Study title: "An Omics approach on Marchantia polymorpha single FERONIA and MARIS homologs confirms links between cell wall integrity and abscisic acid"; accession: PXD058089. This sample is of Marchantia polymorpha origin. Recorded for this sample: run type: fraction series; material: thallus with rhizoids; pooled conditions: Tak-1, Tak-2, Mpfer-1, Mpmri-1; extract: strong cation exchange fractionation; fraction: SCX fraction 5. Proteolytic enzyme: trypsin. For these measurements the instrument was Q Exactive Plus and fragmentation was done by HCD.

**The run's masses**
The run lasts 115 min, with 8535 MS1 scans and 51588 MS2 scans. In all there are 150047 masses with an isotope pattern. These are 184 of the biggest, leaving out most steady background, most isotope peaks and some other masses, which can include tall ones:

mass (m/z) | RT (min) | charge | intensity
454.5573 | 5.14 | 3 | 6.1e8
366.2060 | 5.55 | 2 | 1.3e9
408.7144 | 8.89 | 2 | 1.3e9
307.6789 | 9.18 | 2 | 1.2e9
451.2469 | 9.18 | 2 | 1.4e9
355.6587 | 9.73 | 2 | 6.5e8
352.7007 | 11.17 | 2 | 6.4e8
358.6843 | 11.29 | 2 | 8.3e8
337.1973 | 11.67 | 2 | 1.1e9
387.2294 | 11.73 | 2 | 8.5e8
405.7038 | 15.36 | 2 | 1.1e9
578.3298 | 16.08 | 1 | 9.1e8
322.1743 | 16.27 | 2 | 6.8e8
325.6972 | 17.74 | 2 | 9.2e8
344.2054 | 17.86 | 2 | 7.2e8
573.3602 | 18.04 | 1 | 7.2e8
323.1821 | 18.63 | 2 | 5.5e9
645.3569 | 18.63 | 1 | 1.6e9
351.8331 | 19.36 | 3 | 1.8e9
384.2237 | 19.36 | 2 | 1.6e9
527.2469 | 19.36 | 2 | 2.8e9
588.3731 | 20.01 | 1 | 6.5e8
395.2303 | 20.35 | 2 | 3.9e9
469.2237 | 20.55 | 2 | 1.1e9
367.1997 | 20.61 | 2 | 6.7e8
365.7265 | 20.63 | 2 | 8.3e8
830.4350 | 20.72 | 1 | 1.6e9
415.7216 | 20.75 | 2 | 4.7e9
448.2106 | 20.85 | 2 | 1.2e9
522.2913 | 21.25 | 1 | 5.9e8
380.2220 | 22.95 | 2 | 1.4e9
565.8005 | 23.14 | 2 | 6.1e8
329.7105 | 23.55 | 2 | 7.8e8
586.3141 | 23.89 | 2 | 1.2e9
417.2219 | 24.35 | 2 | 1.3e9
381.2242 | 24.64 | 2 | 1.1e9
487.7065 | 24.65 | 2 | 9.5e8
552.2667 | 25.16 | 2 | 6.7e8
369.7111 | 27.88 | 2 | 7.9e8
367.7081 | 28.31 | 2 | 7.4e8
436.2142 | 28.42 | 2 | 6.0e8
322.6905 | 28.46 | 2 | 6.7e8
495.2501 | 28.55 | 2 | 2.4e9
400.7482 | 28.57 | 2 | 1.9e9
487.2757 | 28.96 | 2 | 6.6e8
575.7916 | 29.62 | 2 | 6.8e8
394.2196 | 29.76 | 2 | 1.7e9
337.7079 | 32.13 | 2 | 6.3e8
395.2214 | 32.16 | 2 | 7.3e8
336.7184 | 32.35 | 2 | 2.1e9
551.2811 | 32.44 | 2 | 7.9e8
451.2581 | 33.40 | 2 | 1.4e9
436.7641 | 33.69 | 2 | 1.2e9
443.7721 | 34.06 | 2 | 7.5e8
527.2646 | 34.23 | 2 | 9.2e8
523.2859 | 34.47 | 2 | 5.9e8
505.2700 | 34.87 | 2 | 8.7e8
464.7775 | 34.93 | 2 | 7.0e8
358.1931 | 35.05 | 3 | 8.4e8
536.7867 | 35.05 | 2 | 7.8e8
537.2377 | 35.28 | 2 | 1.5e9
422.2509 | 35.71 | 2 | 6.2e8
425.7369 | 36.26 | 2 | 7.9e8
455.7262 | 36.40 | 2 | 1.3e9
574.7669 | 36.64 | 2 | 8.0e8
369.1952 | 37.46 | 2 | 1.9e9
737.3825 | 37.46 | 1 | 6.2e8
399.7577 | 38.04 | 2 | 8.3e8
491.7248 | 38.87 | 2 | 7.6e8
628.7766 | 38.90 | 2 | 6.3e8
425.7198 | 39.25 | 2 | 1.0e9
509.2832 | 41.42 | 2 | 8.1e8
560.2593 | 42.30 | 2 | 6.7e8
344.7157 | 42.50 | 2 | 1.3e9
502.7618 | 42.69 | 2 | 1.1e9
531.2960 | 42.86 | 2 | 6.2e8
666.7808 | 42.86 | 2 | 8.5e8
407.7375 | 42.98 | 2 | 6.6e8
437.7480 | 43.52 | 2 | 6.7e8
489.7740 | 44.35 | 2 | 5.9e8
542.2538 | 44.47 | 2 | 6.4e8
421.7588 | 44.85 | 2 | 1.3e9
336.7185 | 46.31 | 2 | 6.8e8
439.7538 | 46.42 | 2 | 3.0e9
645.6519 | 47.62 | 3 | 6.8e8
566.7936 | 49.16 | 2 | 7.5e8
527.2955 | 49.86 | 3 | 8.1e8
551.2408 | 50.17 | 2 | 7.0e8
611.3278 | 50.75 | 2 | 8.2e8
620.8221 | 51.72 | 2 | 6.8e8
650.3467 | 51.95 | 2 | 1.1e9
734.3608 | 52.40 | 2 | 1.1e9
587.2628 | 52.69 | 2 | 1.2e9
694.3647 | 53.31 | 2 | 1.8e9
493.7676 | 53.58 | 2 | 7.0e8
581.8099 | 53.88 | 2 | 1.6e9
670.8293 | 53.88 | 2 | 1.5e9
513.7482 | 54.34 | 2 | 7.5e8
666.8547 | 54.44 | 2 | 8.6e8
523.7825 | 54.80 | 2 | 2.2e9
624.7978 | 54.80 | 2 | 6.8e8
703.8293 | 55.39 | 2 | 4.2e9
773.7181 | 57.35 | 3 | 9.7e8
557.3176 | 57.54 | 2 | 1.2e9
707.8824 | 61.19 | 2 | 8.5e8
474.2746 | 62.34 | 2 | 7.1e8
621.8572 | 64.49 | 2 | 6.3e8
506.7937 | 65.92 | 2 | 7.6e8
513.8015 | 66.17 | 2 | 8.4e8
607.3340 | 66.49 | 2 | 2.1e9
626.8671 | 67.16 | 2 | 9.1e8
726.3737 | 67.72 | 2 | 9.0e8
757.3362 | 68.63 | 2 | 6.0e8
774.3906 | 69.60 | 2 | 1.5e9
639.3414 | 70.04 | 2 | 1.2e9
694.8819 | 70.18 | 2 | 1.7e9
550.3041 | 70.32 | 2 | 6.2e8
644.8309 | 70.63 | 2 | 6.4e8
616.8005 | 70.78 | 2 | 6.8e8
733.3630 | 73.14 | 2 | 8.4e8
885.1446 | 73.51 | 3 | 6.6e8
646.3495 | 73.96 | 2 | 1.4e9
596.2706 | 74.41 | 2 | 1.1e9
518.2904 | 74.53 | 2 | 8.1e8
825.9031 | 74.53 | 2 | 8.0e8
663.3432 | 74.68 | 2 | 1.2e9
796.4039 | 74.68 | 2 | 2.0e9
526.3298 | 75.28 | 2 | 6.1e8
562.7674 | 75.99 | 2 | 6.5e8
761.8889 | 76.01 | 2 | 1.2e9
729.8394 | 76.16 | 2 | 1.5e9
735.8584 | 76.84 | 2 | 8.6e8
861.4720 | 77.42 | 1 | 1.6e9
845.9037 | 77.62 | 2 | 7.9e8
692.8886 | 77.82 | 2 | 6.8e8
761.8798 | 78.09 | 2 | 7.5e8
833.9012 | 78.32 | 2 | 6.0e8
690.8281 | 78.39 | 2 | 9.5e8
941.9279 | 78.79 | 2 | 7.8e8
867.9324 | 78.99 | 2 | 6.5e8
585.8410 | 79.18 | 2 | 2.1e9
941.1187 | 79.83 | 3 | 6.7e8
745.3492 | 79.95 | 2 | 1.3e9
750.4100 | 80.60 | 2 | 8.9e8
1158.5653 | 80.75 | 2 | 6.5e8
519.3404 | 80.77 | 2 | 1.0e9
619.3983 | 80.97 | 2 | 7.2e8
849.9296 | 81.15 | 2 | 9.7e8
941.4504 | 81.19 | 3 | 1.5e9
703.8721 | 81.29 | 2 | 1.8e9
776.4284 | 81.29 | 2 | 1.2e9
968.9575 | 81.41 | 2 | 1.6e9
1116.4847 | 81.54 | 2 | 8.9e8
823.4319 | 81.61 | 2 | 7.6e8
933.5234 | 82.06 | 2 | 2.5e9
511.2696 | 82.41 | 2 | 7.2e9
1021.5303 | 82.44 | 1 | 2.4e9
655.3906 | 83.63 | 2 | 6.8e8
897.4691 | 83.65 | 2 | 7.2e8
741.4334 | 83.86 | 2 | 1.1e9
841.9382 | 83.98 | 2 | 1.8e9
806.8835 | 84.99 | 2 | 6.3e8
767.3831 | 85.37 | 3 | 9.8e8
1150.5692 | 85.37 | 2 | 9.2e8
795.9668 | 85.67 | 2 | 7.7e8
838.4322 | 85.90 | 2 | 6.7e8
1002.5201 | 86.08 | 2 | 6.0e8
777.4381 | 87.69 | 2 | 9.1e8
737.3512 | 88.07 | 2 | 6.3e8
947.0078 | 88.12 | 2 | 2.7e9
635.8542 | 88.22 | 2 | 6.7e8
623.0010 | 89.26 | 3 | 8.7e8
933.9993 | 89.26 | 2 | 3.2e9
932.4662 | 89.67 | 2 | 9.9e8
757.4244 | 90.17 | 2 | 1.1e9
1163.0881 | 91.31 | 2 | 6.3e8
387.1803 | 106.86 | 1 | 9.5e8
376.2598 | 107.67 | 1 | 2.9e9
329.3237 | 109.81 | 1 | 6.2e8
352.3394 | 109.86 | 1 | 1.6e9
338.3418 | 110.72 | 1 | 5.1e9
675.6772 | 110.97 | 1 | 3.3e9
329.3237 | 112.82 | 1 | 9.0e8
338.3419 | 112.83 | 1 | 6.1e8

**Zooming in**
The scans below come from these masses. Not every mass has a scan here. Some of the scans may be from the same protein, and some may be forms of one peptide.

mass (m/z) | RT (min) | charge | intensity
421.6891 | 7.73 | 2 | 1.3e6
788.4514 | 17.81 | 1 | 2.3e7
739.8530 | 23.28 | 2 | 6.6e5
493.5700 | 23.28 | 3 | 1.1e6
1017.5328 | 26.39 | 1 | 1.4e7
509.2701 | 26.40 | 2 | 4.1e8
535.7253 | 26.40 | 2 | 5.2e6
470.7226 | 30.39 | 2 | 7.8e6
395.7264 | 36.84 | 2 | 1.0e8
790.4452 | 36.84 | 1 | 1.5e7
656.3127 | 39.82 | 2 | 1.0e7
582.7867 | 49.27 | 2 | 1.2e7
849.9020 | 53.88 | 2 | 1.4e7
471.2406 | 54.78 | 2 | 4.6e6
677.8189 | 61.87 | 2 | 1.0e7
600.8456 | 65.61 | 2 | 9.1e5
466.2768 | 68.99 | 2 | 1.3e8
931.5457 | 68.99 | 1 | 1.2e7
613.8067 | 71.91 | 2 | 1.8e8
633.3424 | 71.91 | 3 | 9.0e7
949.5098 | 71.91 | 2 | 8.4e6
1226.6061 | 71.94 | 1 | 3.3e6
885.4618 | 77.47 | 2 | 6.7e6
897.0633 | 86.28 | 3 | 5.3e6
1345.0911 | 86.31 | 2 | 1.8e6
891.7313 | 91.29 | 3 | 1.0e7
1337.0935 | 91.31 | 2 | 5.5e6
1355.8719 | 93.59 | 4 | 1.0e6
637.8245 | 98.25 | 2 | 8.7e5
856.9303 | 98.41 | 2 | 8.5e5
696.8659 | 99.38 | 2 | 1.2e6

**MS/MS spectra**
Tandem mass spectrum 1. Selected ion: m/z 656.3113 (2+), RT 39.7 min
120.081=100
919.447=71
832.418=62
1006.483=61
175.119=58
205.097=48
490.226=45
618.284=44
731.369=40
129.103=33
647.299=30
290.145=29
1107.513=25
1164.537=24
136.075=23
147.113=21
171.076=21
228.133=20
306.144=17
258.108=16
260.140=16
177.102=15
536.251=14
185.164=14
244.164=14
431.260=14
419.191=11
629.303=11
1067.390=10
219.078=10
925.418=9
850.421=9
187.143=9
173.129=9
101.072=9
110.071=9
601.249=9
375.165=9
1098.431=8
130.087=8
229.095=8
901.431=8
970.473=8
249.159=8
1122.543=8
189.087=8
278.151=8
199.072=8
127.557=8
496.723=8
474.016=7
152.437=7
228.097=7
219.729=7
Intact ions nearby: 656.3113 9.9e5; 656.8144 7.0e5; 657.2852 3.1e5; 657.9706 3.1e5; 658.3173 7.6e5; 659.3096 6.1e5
First choice: FGTSSTLQAEDR (0.99)
Protein: SGNH hydrolase-type esterase domain-containing protein (Mp_4g04130, A0AAF6B664)
Peaks accounted for: imm. Q 101.072; imm. F 120.081; int(TS-H2O) 171.076; y1 175.119; a2 177.102; int(TS) 189.087; b2 205.097; a3 278.151; y2 290.145; b3 306.144; b4-H2O 375.165; y3 419.191; y4 490.226; y5-NH3 601.249; y5 618.284; prec-H2O²⁺ 647.299; y6 731.369; y7 832.418; y8-H2O 901.431; y8 919.447; y9 1006.483; y10 1107.513; y11 1164.537

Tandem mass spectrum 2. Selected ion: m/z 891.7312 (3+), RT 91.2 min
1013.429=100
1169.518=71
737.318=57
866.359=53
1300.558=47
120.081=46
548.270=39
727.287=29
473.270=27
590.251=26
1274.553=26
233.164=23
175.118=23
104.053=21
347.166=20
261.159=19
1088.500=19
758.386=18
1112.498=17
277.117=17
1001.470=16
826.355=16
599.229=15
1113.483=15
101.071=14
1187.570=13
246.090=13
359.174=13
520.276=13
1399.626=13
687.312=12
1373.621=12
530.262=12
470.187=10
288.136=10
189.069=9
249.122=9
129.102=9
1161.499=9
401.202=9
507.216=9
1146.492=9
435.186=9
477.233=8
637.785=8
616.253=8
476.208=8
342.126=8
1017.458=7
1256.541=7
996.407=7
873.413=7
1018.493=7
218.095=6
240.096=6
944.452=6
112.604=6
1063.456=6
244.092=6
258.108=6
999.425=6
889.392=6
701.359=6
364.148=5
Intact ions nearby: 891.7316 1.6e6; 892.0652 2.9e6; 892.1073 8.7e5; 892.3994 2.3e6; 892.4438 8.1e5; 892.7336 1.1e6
First choice: LFTDAPEDQEQVMGVFEFNEGDR (0.99)
Protein: allene-oxide cyclase (AXG93_517s1220, A0A176VJ53)
Peaks accounted for: imm. Q 101.071; imm. M 104.053; imm. F 120.081; y1 175.118; int(MG) 189.069; a2 233.164; int(QE-H2O) 240.096; int(DQ) 244.092; int(FT) 249.122; int(QE) 258.108; b2 261.159; int(FE) 277.117; int(VMG) 288.136; int(PED) 342.126; y3 347.166; int(FTD) 364.148; int(FTDA) 435.186; int(PEDQ) 470.187; y4 476.208; b4 477.233; y8²⁺ 507.216; a5 520.276; b5-H2O 530.262; b5 548.270; y5 590.251; int(PEDQE) 599.229; int(PEDQEQ) 727.287; y6 737.318; y7 866.359; b8 889.392; y8-NH3 996.407; y8 1013.429; b9 1017.458; y18²⁺ 1063.456; y9 1112.498; b10 1146.492; y10 1169.518; b11-H2O 1256.541; b11 1274.553; y11 1300.558; b12 1373.621; y12 1399.626
Likely also present: NMITGAAQMDGAILVVSGADGPMPQTK/3 at m/z 891.77, with b2 246.090; b3 359.174; y4 473.270; y6 701.359; y7 758.386; y8 873.413; y9 944.452; y10 1001.470; y11 1088.500; b12 1161.499; y12 1187.570

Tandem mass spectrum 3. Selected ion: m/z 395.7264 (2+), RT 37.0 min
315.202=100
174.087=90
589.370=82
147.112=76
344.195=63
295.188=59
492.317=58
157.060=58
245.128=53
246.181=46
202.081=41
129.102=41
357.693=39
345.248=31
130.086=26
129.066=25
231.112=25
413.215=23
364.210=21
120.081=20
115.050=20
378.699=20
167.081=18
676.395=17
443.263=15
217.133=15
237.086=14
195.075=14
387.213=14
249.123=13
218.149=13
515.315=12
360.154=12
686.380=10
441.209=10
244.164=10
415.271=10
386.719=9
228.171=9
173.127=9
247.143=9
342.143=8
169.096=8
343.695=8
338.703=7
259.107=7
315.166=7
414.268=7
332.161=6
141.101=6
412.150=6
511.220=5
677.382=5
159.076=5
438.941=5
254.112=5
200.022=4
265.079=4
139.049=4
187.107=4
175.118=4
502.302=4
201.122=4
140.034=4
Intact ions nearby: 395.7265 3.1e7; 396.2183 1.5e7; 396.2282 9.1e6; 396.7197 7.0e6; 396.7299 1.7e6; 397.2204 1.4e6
First choice: NSPFVVK (0.99)
Protein: allene-oxide cyclase (AXG93_517s1220, A0A176VJ53)
Peaks accounted for: imm. F 120.081; y1-H2O 129.102; y1-NH3 130.086; y1 147.112; a2 174.087; b2 202.081; int(PF-CO) 217.133; y2-H2O 228.171; int(PF) 245.128; y2 246.181; int(FV) 247.143; y5²⁺ 295.188; int(SPF) 332.161; y6²⁺ 338.703; int(PFV) 344.195; y3 345.248; prec-H2O²⁺ 386.719; prec-NH3²⁺ 387.213; int(PFVV) 443.263; y4 492.317; y5 589.370; y6 676.395

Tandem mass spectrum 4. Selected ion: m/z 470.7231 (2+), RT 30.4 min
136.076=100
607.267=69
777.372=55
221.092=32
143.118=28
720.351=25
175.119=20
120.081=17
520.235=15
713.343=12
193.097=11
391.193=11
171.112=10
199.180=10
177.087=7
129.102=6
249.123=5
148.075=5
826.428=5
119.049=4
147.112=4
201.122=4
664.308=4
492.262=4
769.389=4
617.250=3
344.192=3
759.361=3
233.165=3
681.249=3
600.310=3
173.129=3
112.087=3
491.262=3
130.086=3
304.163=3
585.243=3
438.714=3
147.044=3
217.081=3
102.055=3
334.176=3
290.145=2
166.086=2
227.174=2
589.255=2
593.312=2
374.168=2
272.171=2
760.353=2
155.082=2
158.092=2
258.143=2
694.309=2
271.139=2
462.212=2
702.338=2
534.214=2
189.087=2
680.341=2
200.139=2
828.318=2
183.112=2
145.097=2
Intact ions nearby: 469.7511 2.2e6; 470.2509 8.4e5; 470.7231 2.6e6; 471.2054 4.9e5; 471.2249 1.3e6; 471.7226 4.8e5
First choice: YGLSETDR (0.99)
Protein: SGNH hydrolase-type esterase domain-containing protein (Mp_4g04130, A0AAF6B664)
Peaks accounted for: imm. E 102.055; imm. R-NH3 112.087; imm. Y 136.076; int(GL-CO) 143.118; y1-NH3 158.092; int(GL) 171.112; int(LS-CO) 173.129; y1 175.119; int(LS-H2O) 183.112; int(SE-CO) 189.087; a2 193.097; int(LS) 201.122; int(SE) 217.081; b2 221.092; int(GLS) 258.143; y2 290.145; b3 334.176; y3-NH3 374.168; y3 391.193; prec-NH3²⁺ 462.212; y4 520.235; y5-H2O 589.255; y5 607.267; y6-H2O 702.338; y6 720.351; y7-H2O 759.361; y7-NH3 760.353; y7 777.372

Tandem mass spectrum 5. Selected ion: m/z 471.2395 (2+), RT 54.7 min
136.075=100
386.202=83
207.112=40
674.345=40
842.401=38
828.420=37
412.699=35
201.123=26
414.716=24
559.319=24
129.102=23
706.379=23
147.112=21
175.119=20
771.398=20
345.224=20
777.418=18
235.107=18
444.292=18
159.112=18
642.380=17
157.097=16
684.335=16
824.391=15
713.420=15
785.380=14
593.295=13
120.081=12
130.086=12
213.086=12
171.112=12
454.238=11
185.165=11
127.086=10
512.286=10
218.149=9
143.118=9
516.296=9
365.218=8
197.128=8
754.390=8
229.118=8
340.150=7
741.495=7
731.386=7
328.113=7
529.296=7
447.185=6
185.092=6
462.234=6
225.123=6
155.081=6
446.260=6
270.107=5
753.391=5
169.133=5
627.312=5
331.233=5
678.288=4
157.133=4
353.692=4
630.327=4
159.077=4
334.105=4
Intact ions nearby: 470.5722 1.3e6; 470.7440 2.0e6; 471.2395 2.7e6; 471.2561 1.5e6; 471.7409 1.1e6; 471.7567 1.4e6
First choice: VGTGDFFAK (0.99)
Protein: Uncharacterized protein (AXG93_3457s1400, A0A176W0S7)
Peaks accounted for: imm. F 120.081; a2 129.102; y1-NH3 130.086; y1 147.112; b2 157.097; y2-NH3 201.123; y2 218.149; y3 365.218; y8-H2O²⁺ 412.699; prec-H2O²⁺ 462.234; y4 512.286; y5 627.312; y6 684.335; y7 785.380; y8-H2O 824.391; y8 842.401
Likely also present: LGPDDVGLR/2 at m/z 471.26, with b2 171.112; y1 175.119; y3 345.224; y4 444.292; y5 559.319; y6 674.345; y7 771.398; y8 828.420

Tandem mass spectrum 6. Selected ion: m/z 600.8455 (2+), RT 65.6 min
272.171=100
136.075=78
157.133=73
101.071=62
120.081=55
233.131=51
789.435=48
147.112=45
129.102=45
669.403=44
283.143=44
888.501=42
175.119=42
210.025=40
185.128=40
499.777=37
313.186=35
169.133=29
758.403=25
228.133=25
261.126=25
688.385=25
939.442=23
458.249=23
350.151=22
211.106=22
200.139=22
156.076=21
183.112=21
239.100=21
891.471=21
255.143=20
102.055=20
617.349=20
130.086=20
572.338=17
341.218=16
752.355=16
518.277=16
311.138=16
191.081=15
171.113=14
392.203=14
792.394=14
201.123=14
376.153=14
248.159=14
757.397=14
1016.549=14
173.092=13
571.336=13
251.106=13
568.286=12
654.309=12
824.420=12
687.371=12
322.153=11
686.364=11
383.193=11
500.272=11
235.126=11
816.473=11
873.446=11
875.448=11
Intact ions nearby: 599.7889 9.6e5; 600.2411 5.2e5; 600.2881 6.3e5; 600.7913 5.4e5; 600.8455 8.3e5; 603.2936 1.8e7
First choice: ALQVTAVELEK (0.99)
Protein: Structural maintenance of chromosomes protein (Mp_1g04330, A0AAF6ALE5)
Peaks accounted for: imm. Q 101.071; imm. E 102.055; y1-H2O 129.102; y1-NH3 130.086; y1 147.112; a2 157.133; b2 185.128; b3 313.186; int(LQV) 341.218; y9-H2O²⁺ 499.777; y4-H2O 500.272; y4 518.277; y5 617.349; y6 688.385; y7 789.435; y8 888.501

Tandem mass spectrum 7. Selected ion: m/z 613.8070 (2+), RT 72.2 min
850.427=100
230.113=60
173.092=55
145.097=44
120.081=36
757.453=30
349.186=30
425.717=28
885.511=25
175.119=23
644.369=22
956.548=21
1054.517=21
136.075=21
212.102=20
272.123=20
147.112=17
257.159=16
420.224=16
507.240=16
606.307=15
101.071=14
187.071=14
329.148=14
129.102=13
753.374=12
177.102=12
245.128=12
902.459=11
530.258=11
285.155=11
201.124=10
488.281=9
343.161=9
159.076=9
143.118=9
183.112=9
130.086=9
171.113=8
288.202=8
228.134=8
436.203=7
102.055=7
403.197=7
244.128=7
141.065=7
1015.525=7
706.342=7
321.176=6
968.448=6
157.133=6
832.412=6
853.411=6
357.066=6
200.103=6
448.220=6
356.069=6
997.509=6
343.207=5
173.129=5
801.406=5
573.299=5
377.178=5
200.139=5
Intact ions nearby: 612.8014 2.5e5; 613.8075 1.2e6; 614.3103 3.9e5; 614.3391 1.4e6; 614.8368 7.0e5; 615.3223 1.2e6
First choice: TAGFPFVADSSK (0.99)
Protein: beta-glucosidase (Mp_1g11940, A0AAF6AP68)
Peaks accounted for: imm. F 120.081; y1-H2O 129.102; y1-NH3 130.086; int(VA-CO) 143.118; a2 145.097; y1 147.112; int(AD-CO) 159.076; int(VA) 171.113; b2 173.092; int(AD) 187.071; b3-H2O 212.102; b3 230.113; int(FP) 245.128; y3 321.176; a4 349.186; b4 377.178; y8²⁺ 425.717; y4 436.203; y5 507.240; int(PFVAD) 530.258; y6 606.307; y7 753.374; y8-H2O 832.412; y8 850.427; y10 1054.517

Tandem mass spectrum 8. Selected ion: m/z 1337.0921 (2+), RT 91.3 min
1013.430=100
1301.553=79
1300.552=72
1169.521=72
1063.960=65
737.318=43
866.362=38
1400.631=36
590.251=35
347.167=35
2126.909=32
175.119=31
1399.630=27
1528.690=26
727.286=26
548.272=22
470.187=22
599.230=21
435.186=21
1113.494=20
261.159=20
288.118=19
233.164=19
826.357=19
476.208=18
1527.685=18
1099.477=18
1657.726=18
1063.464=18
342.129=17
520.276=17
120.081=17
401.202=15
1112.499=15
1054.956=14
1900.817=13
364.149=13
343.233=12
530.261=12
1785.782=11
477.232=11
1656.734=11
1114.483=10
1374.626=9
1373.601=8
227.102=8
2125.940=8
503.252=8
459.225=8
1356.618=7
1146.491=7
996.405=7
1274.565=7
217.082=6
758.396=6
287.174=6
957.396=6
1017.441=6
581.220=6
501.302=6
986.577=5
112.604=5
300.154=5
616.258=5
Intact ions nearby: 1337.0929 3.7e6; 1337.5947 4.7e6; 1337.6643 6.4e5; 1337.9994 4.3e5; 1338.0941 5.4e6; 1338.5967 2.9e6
Same neutral mass as scan 2, in a different charge state and at about the same time. The peaks in common include that scan's y6, y7, y8, y9, y10, y11, y12 and y18²⁺.
First choice: LFTDAPEDQEQVMGVFEFNEGDR (0.99)
Protein: allene-oxide cyclase (AXG93_517s1220, A0A176VJ53)
Peaks accounted for: imm. F 120.081; y1 175.119; int(TD) 217.082; int(PE) 227.102; a2 233.164; b2 261.159; int(TDA) 288.118; int(PED) 342.129; y3 347.167; int(FTD) 364.149; int(FTDA) 435.186; b4-H2O 459.225; int(PEDQ) 470.187; y4 476.208; b4 477.232; a5 520.276; b5-H2O 530.261; b5 548.272; y5 590.251; int(PEDQE) 599.230; int(PEDQEQ) 727.286; y6 737.318; y7 866.362; y8-NH3 996.405; y8 1013.430; b9 1017.441; y18-NH3²⁺ 1054.956; y18²⁺ 1063.464; y9 1112.499; y9 iso1 1113.494; b10 1146.491; y10 1169.521; b11 1274.565; y11 1300.552; y11 iso1 1301.553; b12 1373.601; y12 1399.630; y12 iso1 1400.631; y13 1527.685; y13 iso1 1528.690; y14 1656.734; y14 iso1 1657.726

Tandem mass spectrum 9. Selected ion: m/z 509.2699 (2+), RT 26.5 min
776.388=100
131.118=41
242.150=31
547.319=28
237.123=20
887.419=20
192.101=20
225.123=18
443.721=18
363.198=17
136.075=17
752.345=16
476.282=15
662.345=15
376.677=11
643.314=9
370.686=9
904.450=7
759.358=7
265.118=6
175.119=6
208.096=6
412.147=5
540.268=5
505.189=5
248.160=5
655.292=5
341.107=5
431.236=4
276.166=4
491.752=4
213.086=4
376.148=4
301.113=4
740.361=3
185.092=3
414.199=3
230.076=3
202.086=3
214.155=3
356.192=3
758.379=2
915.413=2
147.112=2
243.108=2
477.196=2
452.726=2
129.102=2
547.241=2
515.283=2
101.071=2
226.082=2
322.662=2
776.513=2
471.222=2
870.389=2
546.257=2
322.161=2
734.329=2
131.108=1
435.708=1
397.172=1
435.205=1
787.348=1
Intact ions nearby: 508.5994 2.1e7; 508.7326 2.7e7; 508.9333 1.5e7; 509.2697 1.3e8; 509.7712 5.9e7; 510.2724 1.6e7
First choice: LQNDALSTR (0.99)
Protein: beta-glucosidase (Mp_1g11940, A0AAF6AP68)
Peaks accounted for: imm. Q 101.071; y1 175.119; a2 214.155; b2-NH3 225.123; int(ND) 230.076; b2 242.150; int(QN) 243.108; y2 276.166; int(NDA) 301.113; b3 356.192; y3 363.198; int(NDAL) 414.199; y8-H2O²⁺ 443.721; y8²⁺ 452.726; b4 471.222; y4 476.282; y5 547.319; y6 662.345; y7-H2O 758.379; y7-NH3 759.358; y7 776.388; y8-NH3 887.419; y8 904.450

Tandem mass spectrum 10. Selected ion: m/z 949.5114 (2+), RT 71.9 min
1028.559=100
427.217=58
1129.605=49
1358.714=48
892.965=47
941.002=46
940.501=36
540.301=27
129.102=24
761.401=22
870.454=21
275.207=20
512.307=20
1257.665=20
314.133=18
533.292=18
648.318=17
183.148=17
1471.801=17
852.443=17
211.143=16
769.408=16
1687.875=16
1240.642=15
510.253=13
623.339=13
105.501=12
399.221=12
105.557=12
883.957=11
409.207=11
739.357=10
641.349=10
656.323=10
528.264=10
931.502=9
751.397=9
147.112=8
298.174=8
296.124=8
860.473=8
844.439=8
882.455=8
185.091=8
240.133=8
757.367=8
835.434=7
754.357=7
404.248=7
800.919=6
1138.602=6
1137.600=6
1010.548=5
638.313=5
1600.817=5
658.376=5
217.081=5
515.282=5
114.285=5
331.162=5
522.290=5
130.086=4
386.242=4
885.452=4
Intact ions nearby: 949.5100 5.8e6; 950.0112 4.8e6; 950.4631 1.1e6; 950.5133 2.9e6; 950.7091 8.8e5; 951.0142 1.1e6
First choice: LPSELTQTPAVLDEEKK (0.99)
Protein: allene-oxide cyclase (AXG93_517s1220, A0A176VJ53)
Peaks accounted for: y1-H2O 129.102; y1-NH3 130.086; y1 147.112; a2 183.148; int(PS) 185.091; b2 211.143; int(SE) 217.081; y2 275.207; int(PSE-H2O) 296.124; b3 298.174; int(PSE) 314.133; int(TQT) 331.162; y3-H2O 386.242; a4 399.221; y3 404.248; b4-H2O 409.207; b4 427.217; a5 512.307; y4-H2O 515.282; b5-H2O 522.290; int(PSELT) 528.264; y4 533.292; b5 540.301; b6-H2O 623.339; b6 641.349; y5 648.318; int(PSELTQ) 656.323; b7-H2O 751.397; y6 761.401; b7 769.408; y14²⁺ 800.919; y15-H2O²⁺ 835.434; y15²⁺ 844.439; b8-H2O 852.443; y7 860.473; b8 870.454; y16-H2O²⁺ 883.957; y16²⁺ 892.965; y8 931.502; prec-H2O²⁺ 940.501; prec-NH3²⁺ 941.002; y9-H2O 1010.548; y9 1028.559; y10 1129.605; y11-NH3 1240.642; y11 1257.665; y12 1358.714; y13 1471.801; y15 1687.875

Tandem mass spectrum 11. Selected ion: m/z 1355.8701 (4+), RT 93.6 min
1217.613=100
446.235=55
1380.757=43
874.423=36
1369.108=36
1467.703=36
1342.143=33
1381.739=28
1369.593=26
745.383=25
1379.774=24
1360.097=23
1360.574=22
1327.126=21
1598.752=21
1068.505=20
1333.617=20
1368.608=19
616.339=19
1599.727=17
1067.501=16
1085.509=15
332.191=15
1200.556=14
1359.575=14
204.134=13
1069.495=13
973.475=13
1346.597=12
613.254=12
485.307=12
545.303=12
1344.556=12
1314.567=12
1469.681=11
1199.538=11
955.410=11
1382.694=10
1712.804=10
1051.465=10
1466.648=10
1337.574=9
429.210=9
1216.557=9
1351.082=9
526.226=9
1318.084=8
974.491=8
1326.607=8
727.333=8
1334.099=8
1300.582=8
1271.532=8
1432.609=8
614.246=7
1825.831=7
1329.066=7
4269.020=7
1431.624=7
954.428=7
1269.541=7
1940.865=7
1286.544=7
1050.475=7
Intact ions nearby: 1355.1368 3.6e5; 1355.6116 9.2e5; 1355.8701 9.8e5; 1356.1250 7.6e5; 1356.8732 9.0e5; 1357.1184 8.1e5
First choice: unknown

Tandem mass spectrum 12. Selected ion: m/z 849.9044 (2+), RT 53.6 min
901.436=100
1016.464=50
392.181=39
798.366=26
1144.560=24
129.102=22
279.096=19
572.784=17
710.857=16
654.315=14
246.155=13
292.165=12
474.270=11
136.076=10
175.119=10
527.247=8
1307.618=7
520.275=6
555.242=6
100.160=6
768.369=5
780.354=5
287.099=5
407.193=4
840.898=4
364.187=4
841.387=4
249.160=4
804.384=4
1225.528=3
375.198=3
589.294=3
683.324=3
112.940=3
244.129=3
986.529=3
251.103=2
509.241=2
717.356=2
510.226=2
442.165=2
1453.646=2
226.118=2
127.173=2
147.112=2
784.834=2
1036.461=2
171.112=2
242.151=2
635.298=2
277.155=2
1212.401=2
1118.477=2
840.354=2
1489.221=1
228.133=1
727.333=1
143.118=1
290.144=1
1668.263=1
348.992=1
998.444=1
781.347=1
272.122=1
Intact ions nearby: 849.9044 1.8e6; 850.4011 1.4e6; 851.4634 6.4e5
First choice: YDLYKDPSQDVEAR (0.99)
Protein: beta-glucosidase (Mp_1g11940, A0AAF6AP68)
Peaks accounted for: imm. Y 136.076; y1 175.119; int(KD) 244.129; y2 246.155; int(LY-CO) 249.160; a2 251.103; int(LY) 277.155; b2 279.096; int(YK) 292.165; a3 364.187; y3 375.198; b3 392.181; int(YKD) 407.193; y4 474.270; int(DLYK) 520.275; a4 527.247; b4 555.242; y10²⁺ 572.784; y5 589.294; y11²⁺ 654.315; y12²⁺ 710.857; y6 717.356; b12²⁺ 727.333; y13²⁺ 768.369; b6-H2O 780.354; b6-NH3 781.347; b6 798.366; y7 804.384; prec-H2O²⁺ 840.898; prec-NH3²⁺ 841.387; y8 901.436; y9-H2O 998.444; y9 1016.464; y10 1144.560; b10 1225.528; y11 1307.618; b12 1453.646

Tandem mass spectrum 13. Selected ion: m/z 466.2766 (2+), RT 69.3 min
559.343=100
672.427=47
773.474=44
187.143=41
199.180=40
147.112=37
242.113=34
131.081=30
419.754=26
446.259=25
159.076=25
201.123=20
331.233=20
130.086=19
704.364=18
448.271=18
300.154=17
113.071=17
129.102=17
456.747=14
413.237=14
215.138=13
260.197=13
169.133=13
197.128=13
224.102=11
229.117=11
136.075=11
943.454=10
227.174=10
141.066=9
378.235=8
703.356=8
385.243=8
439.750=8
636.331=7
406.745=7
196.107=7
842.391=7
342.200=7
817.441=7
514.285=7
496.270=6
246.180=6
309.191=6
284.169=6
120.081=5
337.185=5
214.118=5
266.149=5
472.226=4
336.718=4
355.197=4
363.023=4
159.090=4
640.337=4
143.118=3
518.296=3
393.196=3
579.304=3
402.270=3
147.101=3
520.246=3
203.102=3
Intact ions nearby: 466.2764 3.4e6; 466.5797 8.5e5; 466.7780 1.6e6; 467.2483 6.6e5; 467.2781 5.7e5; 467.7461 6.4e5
First choice: GTTILDAIK (0.99)
Protein: beta-glucosidase (Mp_1g11940, A0AAF6AP68)
Peaks accounted for: y1-H2O 129.102; y1-NH3 130.086; a2 131.081; b2-H2O 141.066; y1 147.112; b2 159.076; int(TI-CO) 187.143; int(TI-H2O) 197.128; int(IL-CO) 199.180; int(LD-CO) 201.123; int(TT) 203.102; int(TI) 215.138; int(IL) 227.174; int(LD) 229.117; b3-H2O 242.113; y2 260.197; int(LDA) 300.154; y3 331.233; y6²⁺ 336.718; int(ILD) 342.200; b4-H2O 355.197; y7-H2O²⁺ 378.235; int(ILDA) 413.237; y4 446.259; y5 559.343; y6 672.427; y7 773.474

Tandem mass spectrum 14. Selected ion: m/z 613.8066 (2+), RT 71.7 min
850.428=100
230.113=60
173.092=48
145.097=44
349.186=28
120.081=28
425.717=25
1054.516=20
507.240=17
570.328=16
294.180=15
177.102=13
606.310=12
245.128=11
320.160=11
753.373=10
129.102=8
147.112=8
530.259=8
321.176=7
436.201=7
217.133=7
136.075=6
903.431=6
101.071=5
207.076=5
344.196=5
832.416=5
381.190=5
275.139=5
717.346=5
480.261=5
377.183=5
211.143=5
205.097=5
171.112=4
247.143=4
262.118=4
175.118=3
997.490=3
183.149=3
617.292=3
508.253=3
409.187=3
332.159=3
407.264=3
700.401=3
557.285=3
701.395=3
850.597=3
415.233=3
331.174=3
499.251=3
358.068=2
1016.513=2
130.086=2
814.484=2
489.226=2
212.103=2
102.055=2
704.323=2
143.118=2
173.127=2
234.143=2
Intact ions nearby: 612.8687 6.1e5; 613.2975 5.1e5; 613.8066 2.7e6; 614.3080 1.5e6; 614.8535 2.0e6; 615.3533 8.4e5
The same precursor as scan 7. Recurring here: scan 7's y3, y4, y5, y6, y7, y8, y8²⁺ and y10.
First choice: TAGFPFVADSSK (0.99)
Protein: beta-glucosidase (Mp_1g11940, A0AAF6AP68)
Peaks accounted for: imm. F 120.081; y1-H2O 129.102; y1-NH3 130.086; int(VA-CO) 143.118; a2 145.097; y1 147.112; int(VA) 171.112; b2 173.092; int(GF-CO) 177.102; int(GF) 205.097; b3-H2O 212.103; int(FP-CO) 217.133; b3 230.113; y2 234.143; int(FP) 245.128; int(FV) 247.143; y3 321.176; int(PFV) 344.196; a4 349.186; b4 377.183; int(PFVA) 415.233; y8²⁺ 425.717; y4 436.201; y5-H2O 489.226; y9²⁺ 499.251; y5 507.240; int(PFVAD) 530.259; y6 606.310; int(PFVADS) 617.292; y7 753.373; y8-H2O 832.416; y8 850.428; y9 997.490; y10 1054.516

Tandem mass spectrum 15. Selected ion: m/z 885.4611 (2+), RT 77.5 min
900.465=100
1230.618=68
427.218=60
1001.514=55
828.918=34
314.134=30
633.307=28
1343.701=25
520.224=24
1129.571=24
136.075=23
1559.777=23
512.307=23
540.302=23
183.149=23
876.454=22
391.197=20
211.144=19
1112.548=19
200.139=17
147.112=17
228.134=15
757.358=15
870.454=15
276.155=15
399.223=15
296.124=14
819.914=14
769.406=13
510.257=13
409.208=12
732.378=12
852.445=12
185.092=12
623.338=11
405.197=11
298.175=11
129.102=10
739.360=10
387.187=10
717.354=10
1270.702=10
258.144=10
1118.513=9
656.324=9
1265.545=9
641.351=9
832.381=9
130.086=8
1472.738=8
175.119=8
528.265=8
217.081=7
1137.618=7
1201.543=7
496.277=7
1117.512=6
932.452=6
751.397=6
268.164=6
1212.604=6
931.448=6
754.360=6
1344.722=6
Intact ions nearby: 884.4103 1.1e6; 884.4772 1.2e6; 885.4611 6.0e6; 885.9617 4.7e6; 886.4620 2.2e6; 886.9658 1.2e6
Compared with scan 10, this peptide measures about 128.10 Da lighter. Recurring here: scan 10's b2, b3, b4, b5, b6, b7, b8 and y1. Moved by the same mass: scan 10's y3 to 276.155 (y2 here), y4 to 405.197 (y3 here), y5 to 520.224 (y4 here), y6 to 633.307 (y5 here), y7 to 732.378 (y6 here).
First choice: LPSELTQTPAVLDEEK (0.99)
Protein: allene-oxide cyclase (AXG93_517s1220, A0A176VJ53)
Peaks accounted for: y1-H2O 129.102; y1-NH3 130.086; y1 147.112; a2 183.149; int(PS) 185.092; b2 211.144; int(SE) 217.081; y2-H2O 258.144; int(PAV) 268.164; y2 276.155; int(PSE-H2O) 296.124; b3 298.175; int(PSE) 314.134; y3-H2O 387.187; a4 399.223; y3 405.197; b4-H2O 409.208; b4 427.218; int(PAVLD) 496.277; a5 512.307; y4 520.224; int(PSELT) 528.265; b5 540.302; b6-H2O 623.338; y5 633.307; b6 641.351; int(PSELTQ) 656.324; y6 732.378; b7-H2O 751.397; b7 769.406; y15-H2O²⁺ 819.914; y15²⁺ 828.918; b8-H2O 852.445; b8 870.454; prec-H2O²⁺ 876.454; y8 900.465; y9 1001.514; y10-NH3 1112.548; y10 1129.571; b11 1137.618; y11-H2O 1212.604; y11 1230.618; y12 1343.701; y13 1472.738; y14 1559.777

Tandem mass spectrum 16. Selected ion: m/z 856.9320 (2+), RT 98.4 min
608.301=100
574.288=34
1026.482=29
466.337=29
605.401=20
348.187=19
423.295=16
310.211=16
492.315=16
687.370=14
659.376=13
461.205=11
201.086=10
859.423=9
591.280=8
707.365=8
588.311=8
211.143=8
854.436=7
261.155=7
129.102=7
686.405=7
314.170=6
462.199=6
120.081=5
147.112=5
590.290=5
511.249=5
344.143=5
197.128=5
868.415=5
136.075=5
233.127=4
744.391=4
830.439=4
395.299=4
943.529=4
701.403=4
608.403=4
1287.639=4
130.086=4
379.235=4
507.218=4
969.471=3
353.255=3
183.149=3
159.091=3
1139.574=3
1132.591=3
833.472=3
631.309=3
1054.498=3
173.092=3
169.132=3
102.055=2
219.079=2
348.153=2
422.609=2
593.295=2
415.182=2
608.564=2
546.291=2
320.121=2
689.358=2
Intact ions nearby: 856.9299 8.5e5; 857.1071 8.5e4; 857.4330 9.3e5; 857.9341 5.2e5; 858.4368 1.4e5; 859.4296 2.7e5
First choice: LPVLC[Trioxidation]IGDFVPYSNK (0.90)
Protein: allene-oxide cyclase (AXG93_517s1220, A0A176VJ53)
Peaks accounted for: imm. F 120.081; y1-H2O 129.102; y1-NH3 130.086; imm. Y 136.075; y1 147.112; int(PV-CO) 169.132; a2 183.149; int(PV) 197.128; b2 211.143; y2 261.155; b3 310.211; int(GDF) 320.121; int(PYS) 348.153; y3 348.187; a4 395.299; b4 423.295; int(PVLC[Trioxidation]) 461.205; int(PYSN) 462.199; y4 511.249; a5 546.291; b5 574.288; y5-H2O 590.290; y5-NH3 591.280; y5 608.301; int(PVLC[Trioxidation]IG) 631.309; a6 659.376; b6 687.370; y6-H2O 689.358; y6 707.365; b7 744.391; y7 854.436; b8 859.423; y8 969.471; y9 1026.482; y10 1139.574

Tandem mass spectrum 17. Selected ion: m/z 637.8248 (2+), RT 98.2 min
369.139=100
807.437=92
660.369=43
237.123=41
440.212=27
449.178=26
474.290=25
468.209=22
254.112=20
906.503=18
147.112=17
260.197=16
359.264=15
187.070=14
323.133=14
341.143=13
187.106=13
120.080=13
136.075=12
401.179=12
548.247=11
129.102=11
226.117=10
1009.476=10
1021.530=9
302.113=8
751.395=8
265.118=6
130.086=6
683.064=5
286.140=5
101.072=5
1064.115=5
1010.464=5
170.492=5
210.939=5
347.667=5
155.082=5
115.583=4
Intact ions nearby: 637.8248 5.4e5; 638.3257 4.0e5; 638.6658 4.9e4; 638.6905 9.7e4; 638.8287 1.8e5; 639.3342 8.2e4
First choice: [Gln->pyro-Glu]-QAADVFWDVLK (0.99)
Protein: SGNH hydrolase-type esterase domain-containing protein (Mp_4g04130, A0AAF6B664)
Peaks accounted for: imm. Q 101.072; imm. F 120.080; y1-H2O 129.102; y1-NH3 130.086; y1 147.112; a2 155.082; int(AD) 187.070; a3 226.117; b3 254.112; y2 260.197; int(ADV) 286.140; int(WD) 302.113; a4 341.143; y3 359.264; b4 369.139; int(WDV) 401.179; a5 440.212; int(FWD) 449.178; b5 468.209; y4 474.290; int(DVFW) 548.247; y5 660.369; y6 807.437; y7 906.503; y8 1021.530

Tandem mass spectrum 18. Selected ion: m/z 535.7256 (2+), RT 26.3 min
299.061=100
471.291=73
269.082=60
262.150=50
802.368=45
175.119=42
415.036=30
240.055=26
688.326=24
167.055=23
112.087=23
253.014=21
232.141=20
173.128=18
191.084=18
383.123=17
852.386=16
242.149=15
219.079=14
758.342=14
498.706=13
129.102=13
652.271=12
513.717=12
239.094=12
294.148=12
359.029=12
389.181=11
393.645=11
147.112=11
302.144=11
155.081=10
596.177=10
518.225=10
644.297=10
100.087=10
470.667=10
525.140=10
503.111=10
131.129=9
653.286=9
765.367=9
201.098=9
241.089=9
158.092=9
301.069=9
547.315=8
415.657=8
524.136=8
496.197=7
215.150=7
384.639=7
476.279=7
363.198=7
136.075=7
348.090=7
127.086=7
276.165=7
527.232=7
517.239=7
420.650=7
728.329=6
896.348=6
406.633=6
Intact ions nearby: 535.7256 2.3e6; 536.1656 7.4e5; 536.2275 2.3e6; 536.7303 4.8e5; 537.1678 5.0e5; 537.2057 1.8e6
First choice: LQNDALSTR with an iron(III) ion in place of three protons (+52.911 Da) (unlocalised) (0.40)
Protein: beta-glucosidase (Mp_1g11940, A0AAF6AP68), if the peptide is right
Peaks accounted for: imm. R-NH3 112.087; y1-NH3 158.092; y1 175.119; b2 242.149; y2 276.165; y3 363.198; y7-NH3²⁺ 406.633; y8-NH3²⁺ 470.667; y4 476.279; b4 524.136; y5 547.315; b8 896.348

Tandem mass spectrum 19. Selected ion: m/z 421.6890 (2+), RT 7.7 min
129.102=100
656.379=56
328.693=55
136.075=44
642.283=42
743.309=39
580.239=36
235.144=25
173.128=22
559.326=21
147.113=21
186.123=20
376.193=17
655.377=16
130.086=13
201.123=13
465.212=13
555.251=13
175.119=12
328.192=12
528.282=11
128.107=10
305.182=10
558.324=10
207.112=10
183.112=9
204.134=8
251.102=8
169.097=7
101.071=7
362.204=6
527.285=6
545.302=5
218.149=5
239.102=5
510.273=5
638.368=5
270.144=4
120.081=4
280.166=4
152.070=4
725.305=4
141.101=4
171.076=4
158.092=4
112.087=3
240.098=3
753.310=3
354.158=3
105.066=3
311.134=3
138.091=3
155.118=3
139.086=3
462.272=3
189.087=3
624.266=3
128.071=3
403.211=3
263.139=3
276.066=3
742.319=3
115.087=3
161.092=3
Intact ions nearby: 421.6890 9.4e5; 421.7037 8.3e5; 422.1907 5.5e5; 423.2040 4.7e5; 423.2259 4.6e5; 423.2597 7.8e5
First choice: VYDC[Carbamidomethyl]TGK (0.99)
Protein: allene-oxide cyclase (AXG93_517s1220, A0A176VJ53)
Peaks accounted for: y1-H2O 129.102; y1-NH3 130.086; imm. Y 136.075; y1 147.113; y2-H2O 186.123; y2 204.134; a2 235.144; b2 263.139; y3 305.182; y4 465.212; y5 580.239; y6 743.309

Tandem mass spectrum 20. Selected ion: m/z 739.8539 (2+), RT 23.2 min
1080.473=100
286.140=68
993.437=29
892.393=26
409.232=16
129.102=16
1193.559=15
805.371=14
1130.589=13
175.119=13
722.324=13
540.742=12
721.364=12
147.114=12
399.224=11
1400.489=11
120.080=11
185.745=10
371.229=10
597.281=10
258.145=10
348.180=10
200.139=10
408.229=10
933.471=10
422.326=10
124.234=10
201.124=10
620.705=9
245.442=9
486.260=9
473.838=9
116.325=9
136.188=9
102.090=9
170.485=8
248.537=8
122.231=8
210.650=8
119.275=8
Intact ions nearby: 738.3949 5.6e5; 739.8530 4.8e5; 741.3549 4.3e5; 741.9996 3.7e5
First choice: GDIISTSNGDEKDK (0.90)
Protein: Mediator of RNA polymerase II transcription subunit 33A (Mp_1g09470, A0AAF6ANA1)
Peaks accounted for: y1-H2O 129.102; y1 147.114; int(IS) 201.124; a3 258.145; b3 286.140; a4 371.229; b4 399.224; b5 486.260; y10²⁺ 540.742; y11²⁺ 597.281; y7 805.371; y8 892.393; y9 993.437; y10 1080.473; y11 1193.559

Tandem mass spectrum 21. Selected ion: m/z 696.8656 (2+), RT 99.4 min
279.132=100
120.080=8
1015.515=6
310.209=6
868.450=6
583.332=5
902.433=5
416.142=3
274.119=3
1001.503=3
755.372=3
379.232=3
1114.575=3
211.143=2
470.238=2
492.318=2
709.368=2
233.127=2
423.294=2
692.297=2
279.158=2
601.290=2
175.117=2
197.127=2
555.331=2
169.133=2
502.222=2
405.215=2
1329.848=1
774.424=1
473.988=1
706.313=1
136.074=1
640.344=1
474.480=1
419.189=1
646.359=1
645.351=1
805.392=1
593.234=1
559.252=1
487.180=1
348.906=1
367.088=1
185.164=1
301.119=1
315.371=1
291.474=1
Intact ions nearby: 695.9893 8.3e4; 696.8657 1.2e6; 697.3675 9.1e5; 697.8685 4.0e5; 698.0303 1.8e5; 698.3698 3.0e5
Relative to scan 16, this peptide measures about 320.13 Da lighter. Shared peaks include that scan's b2, b3 and b4.
First choice: LPVLC[Carbamidomethyl]IGDFVPY (0.99)
Protein: allene-oxide cyclase (AXG93_517s1220, A0A176VJ53)
Peaks accounted for: imm. F 120.080; imm. Y 136.074; int(PV-CO) 169.133; int(PV) 197.127; b2 211.143; int(LC[Carbamidomethyl]) 274.119; y2 279.132; b3 310.209; int(GDFV) 419.189; b4 423.294; int(PVLC[Carbamidomethyl]) 470.238; a5 555.331; b5 583.332; int(PVLC[Carbamidomethyl]IG) 640.344; b8 868.450; b9 1015.515; b10 1114.575

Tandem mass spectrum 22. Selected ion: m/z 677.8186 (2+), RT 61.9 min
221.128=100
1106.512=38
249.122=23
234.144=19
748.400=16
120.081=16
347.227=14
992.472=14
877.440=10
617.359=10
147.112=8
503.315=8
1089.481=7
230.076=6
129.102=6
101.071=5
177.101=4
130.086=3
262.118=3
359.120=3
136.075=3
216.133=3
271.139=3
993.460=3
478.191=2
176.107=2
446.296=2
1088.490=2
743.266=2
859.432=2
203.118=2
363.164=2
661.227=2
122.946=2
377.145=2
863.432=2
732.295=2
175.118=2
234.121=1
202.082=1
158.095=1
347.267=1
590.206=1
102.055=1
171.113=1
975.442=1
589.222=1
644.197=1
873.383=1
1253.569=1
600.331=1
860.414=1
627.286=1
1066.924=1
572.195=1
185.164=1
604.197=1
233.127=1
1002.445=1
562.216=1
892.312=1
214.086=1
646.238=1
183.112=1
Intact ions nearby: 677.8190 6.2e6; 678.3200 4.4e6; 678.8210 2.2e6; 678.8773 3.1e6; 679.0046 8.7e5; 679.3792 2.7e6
First choice: TFNDEMNGVISK (0.99)
Protein: SGNH hydrolase-type esterase domain-containing protein (Mp_4g04130, A0AAF6B664)
Peaks accounted for: imm. E 102.055; imm. F 120.081; y1-H2O 129.102; y1-NH3 130.086; y1 147.112; int(ND-CO) 202.082; y2-H2O 216.133; a2 221.128; int(ND) 230.076; int(FN-CO) 234.121; y2 234.144; b2 249.122; int(FN) 262.118; int(NGV) 271.139; y3 347.227; int(NDE) 359.120; b3 363.164; int(FND) 377.145; y4 446.296; b4 478.191; y5 503.315; b5-H2O 589.222; b5-NH3 590.206; y6-NH3 600.331; y6 617.359; y11²⁺ 627.286; y7 748.400; y8-H2O 859.432; y8-NH3 860.414; y8 877.440; b8-NH3 892.312; y9-NH3 975.442; y9 992.472; y10-H2O 1088.490; y10-NH3 1089.481; y10 1106.512; y11 1253.569

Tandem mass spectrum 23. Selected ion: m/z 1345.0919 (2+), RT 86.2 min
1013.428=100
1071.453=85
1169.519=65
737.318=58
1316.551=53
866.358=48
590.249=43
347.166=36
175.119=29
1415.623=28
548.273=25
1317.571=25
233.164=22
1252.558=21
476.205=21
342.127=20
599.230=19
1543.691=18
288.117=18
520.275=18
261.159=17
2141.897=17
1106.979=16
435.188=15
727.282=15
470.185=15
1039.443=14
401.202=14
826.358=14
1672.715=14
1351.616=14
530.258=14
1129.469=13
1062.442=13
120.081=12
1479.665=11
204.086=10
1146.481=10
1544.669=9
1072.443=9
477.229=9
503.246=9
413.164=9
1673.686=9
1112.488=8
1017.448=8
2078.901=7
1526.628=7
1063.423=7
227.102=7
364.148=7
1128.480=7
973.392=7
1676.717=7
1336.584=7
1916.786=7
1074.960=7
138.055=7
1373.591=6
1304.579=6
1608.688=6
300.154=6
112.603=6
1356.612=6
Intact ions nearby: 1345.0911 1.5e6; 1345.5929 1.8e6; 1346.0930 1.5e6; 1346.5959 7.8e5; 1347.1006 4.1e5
Against scan 2, this peptide measures about 16.00 Da heavier. Recurring here: scan 2's y3, y4, y5, y6, y7, y8, y9 and y10. Shifted by that mass, divided by the ion's charge: that scan's y11 to 1316.551, y12 to 1415.623, y18²⁺ to 1071.453.
First choice: LFTDAPEDQEQVM[Oxidation]GVFEFNEGDR (0.99)
Protein: allene-oxide cyclase (AXG93_517s1220, A0A176VJ53)
Peaks accounted for: imm. F 120.081; y1 175.119; int(PE) 227.102; a2 233.164; b2 261.159; int(TDA) 288.117; int(PED) 342.127; y3 347.166; int(FTD) 364.148; int(DAPE) 413.164; int(FTDA) 435.188; int(PEDQ) 470.185; y4 476.205; b4 477.229; a5 520.275; b5-H2O 530.258; b5 548.273; y5 590.249; int(PEDQE) 599.230; int(PEDQEQ) 727.282; y6 737.318; y7 866.358; y8 1013.428; b9 1017.448; y18-H2O²⁺ 1062.442; y18²⁺ 1071.453; y19²⁺ 1106.979; y9 1112.488; b10-H2O 1128.480; b10-NH3 1129.469; b10 1146.481; y10 1169.519; y11-CH4SO 1252.558; y11 1316.551; prec-NH3²⁺ 1336.584; y12-CH4SO 1351.616; y12 1415.623; y13-NH3 1526.628; y13 1543.691; y14 1672.715; b15 1676.717; y18 2141.897

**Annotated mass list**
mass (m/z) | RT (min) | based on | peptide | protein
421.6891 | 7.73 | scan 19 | VYDC[Carbamidomethyl]TGK | allene-oxide cyclase (A0A176VJ53)
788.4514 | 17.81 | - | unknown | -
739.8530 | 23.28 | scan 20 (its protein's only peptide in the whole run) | GDIISTSNGDEKDK | Mediator of RNA polymerase II transcription subunit 33A (A0AAF6ANA1) (rests on one peptide)
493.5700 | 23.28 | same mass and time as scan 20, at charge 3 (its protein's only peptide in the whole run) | GDIISTSNGDEKDK | Mediator of RNA polymerase II transcription subunit 33A (A0AAF6ANA1) (rests on one peptide)
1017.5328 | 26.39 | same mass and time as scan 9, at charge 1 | LQNDALSTR | beta-glucosidase (A0AAF6AP68)
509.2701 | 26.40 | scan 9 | LQNDALSTR | beta-glucosidase (A0AAF6AP68)
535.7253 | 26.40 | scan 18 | LQNDALSTR + an iron(III) ion in place of three protons (+52.911 Da) (site open) (only a guess) | beta-glucosidase (A0AAF6AP68), if the peptide is right
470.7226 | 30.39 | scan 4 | YGLSETDR | SGNH hydrolase-type esterase domain-containing protein (A0AAF6B664)
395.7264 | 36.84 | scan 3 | NSPFVVK | allene-oxide cyclase (A0A176VJ53)
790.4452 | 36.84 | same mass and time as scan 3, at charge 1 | NSPFVVK | allene-oxide cyclase (A0A176VJ53)
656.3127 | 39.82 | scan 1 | FGTSSTLQAEDR | SGNH hydrolase-type esterase domain-containing protein (A0AAF6B664)
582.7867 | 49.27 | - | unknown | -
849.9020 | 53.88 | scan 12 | YDLYKDPSQDVEAR | beta-glucosidase (A0AAF6AP68)
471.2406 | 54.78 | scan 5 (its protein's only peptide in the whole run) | VGTGDFFAK | Uncharacterized protein (A0A176W0S7) (rests on one peptide)
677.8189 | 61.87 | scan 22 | TFNDEMNGVISK | SGNH hydrolase-type esterase domain-containing protein (A0AAF6B664)
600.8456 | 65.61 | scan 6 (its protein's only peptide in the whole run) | ALQVTAVELEK | Structural maintenance of chromosomes protein (A0AAF6ALE5) (rests on one peptide)
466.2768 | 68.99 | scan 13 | GTTILDAIK | beta-glucosidase (A0AAF6AP68)
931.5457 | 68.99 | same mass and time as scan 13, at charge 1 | GTTILDAIK | beta-glucosidase (A0AAF6AP68)
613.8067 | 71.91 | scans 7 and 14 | TAGFPFVADSSK | beta-glucosidase (A0AAF6AP68)
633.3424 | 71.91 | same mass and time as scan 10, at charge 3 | LPSELTQTPAVLDEEKK | allene-oxide cyclase (A0A176VJ53)
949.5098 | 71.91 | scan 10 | LPSELTQTPAVLDEEKK | allene-oxide cyclase (A0A176VJ53)
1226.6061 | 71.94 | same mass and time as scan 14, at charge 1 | TAGFPFVADSSK | beta-glucosidase (A0AAF6AP68)
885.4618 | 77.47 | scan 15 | LPSELTQTPAVLDEEK | allene-oxide cyclase (A0A176VJ53)
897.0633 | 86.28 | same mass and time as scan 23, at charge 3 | LFTDAPEDQEQVM[Oxidation]GVFEFNEGDR | allene-oxide cyclase (A0A176VJ53)
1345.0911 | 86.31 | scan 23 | LFTDAPEDQEQVM[Oxidation]GVFEFNEGDR | allene-oxide cyclase (A0A176VJ53)
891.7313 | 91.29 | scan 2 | LFTDAPEDQEQVMGVFEFNEGDR | allene-oxide cyclase (A0A176VJ53)
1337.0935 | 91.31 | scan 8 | LFTDAPEDQEQVMGVFEFNEGDR | allene-oxide cyclase (A0A176VJ53)
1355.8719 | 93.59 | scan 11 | unknown | -
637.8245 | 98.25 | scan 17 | [Gln->pyro-Glu]-QAADVFWDVLK | SGNH hydrolase-type esterase domain-containing protein (A0AAF6B664)
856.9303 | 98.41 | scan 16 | LPVLC[Trioxidation]IGDFVPYSNK | allene-oxide cyclase (A0A176VJ53)
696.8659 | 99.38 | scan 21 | LPVLC[Carbamidomethyl]IGDFVPY | allene-oxide cyclase (A0A176VJ53)

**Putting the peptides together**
- Scans 1, 4, 17 and 22: 4 peptides of SGNH hydrolase-type esterase domain-containing protein (Mp_4g04130, A0AAF6B664). These scans cover residues 271-282, 311-318, 360-370 and 375-386 of its 395 residues.
- Scans 2, 3, 8, 10, 15, 16, 19, 21 and 23: 7 peptides of allene-oxide cyclase (AXG93_517s1220, A0A176VJ53). These scans cover residues 192-221, 226-247 and 338-354 of its 367 residues.
- Scans 7, 9, 12, 13 and 14: 4 peptides of beta-glucosidase (Mp_1g11940, A0AAF6AP68). These scans cover residues 22-35, 97-105, 208-219 and 462-470 of its 652 residues. Scan 18 may belong here too.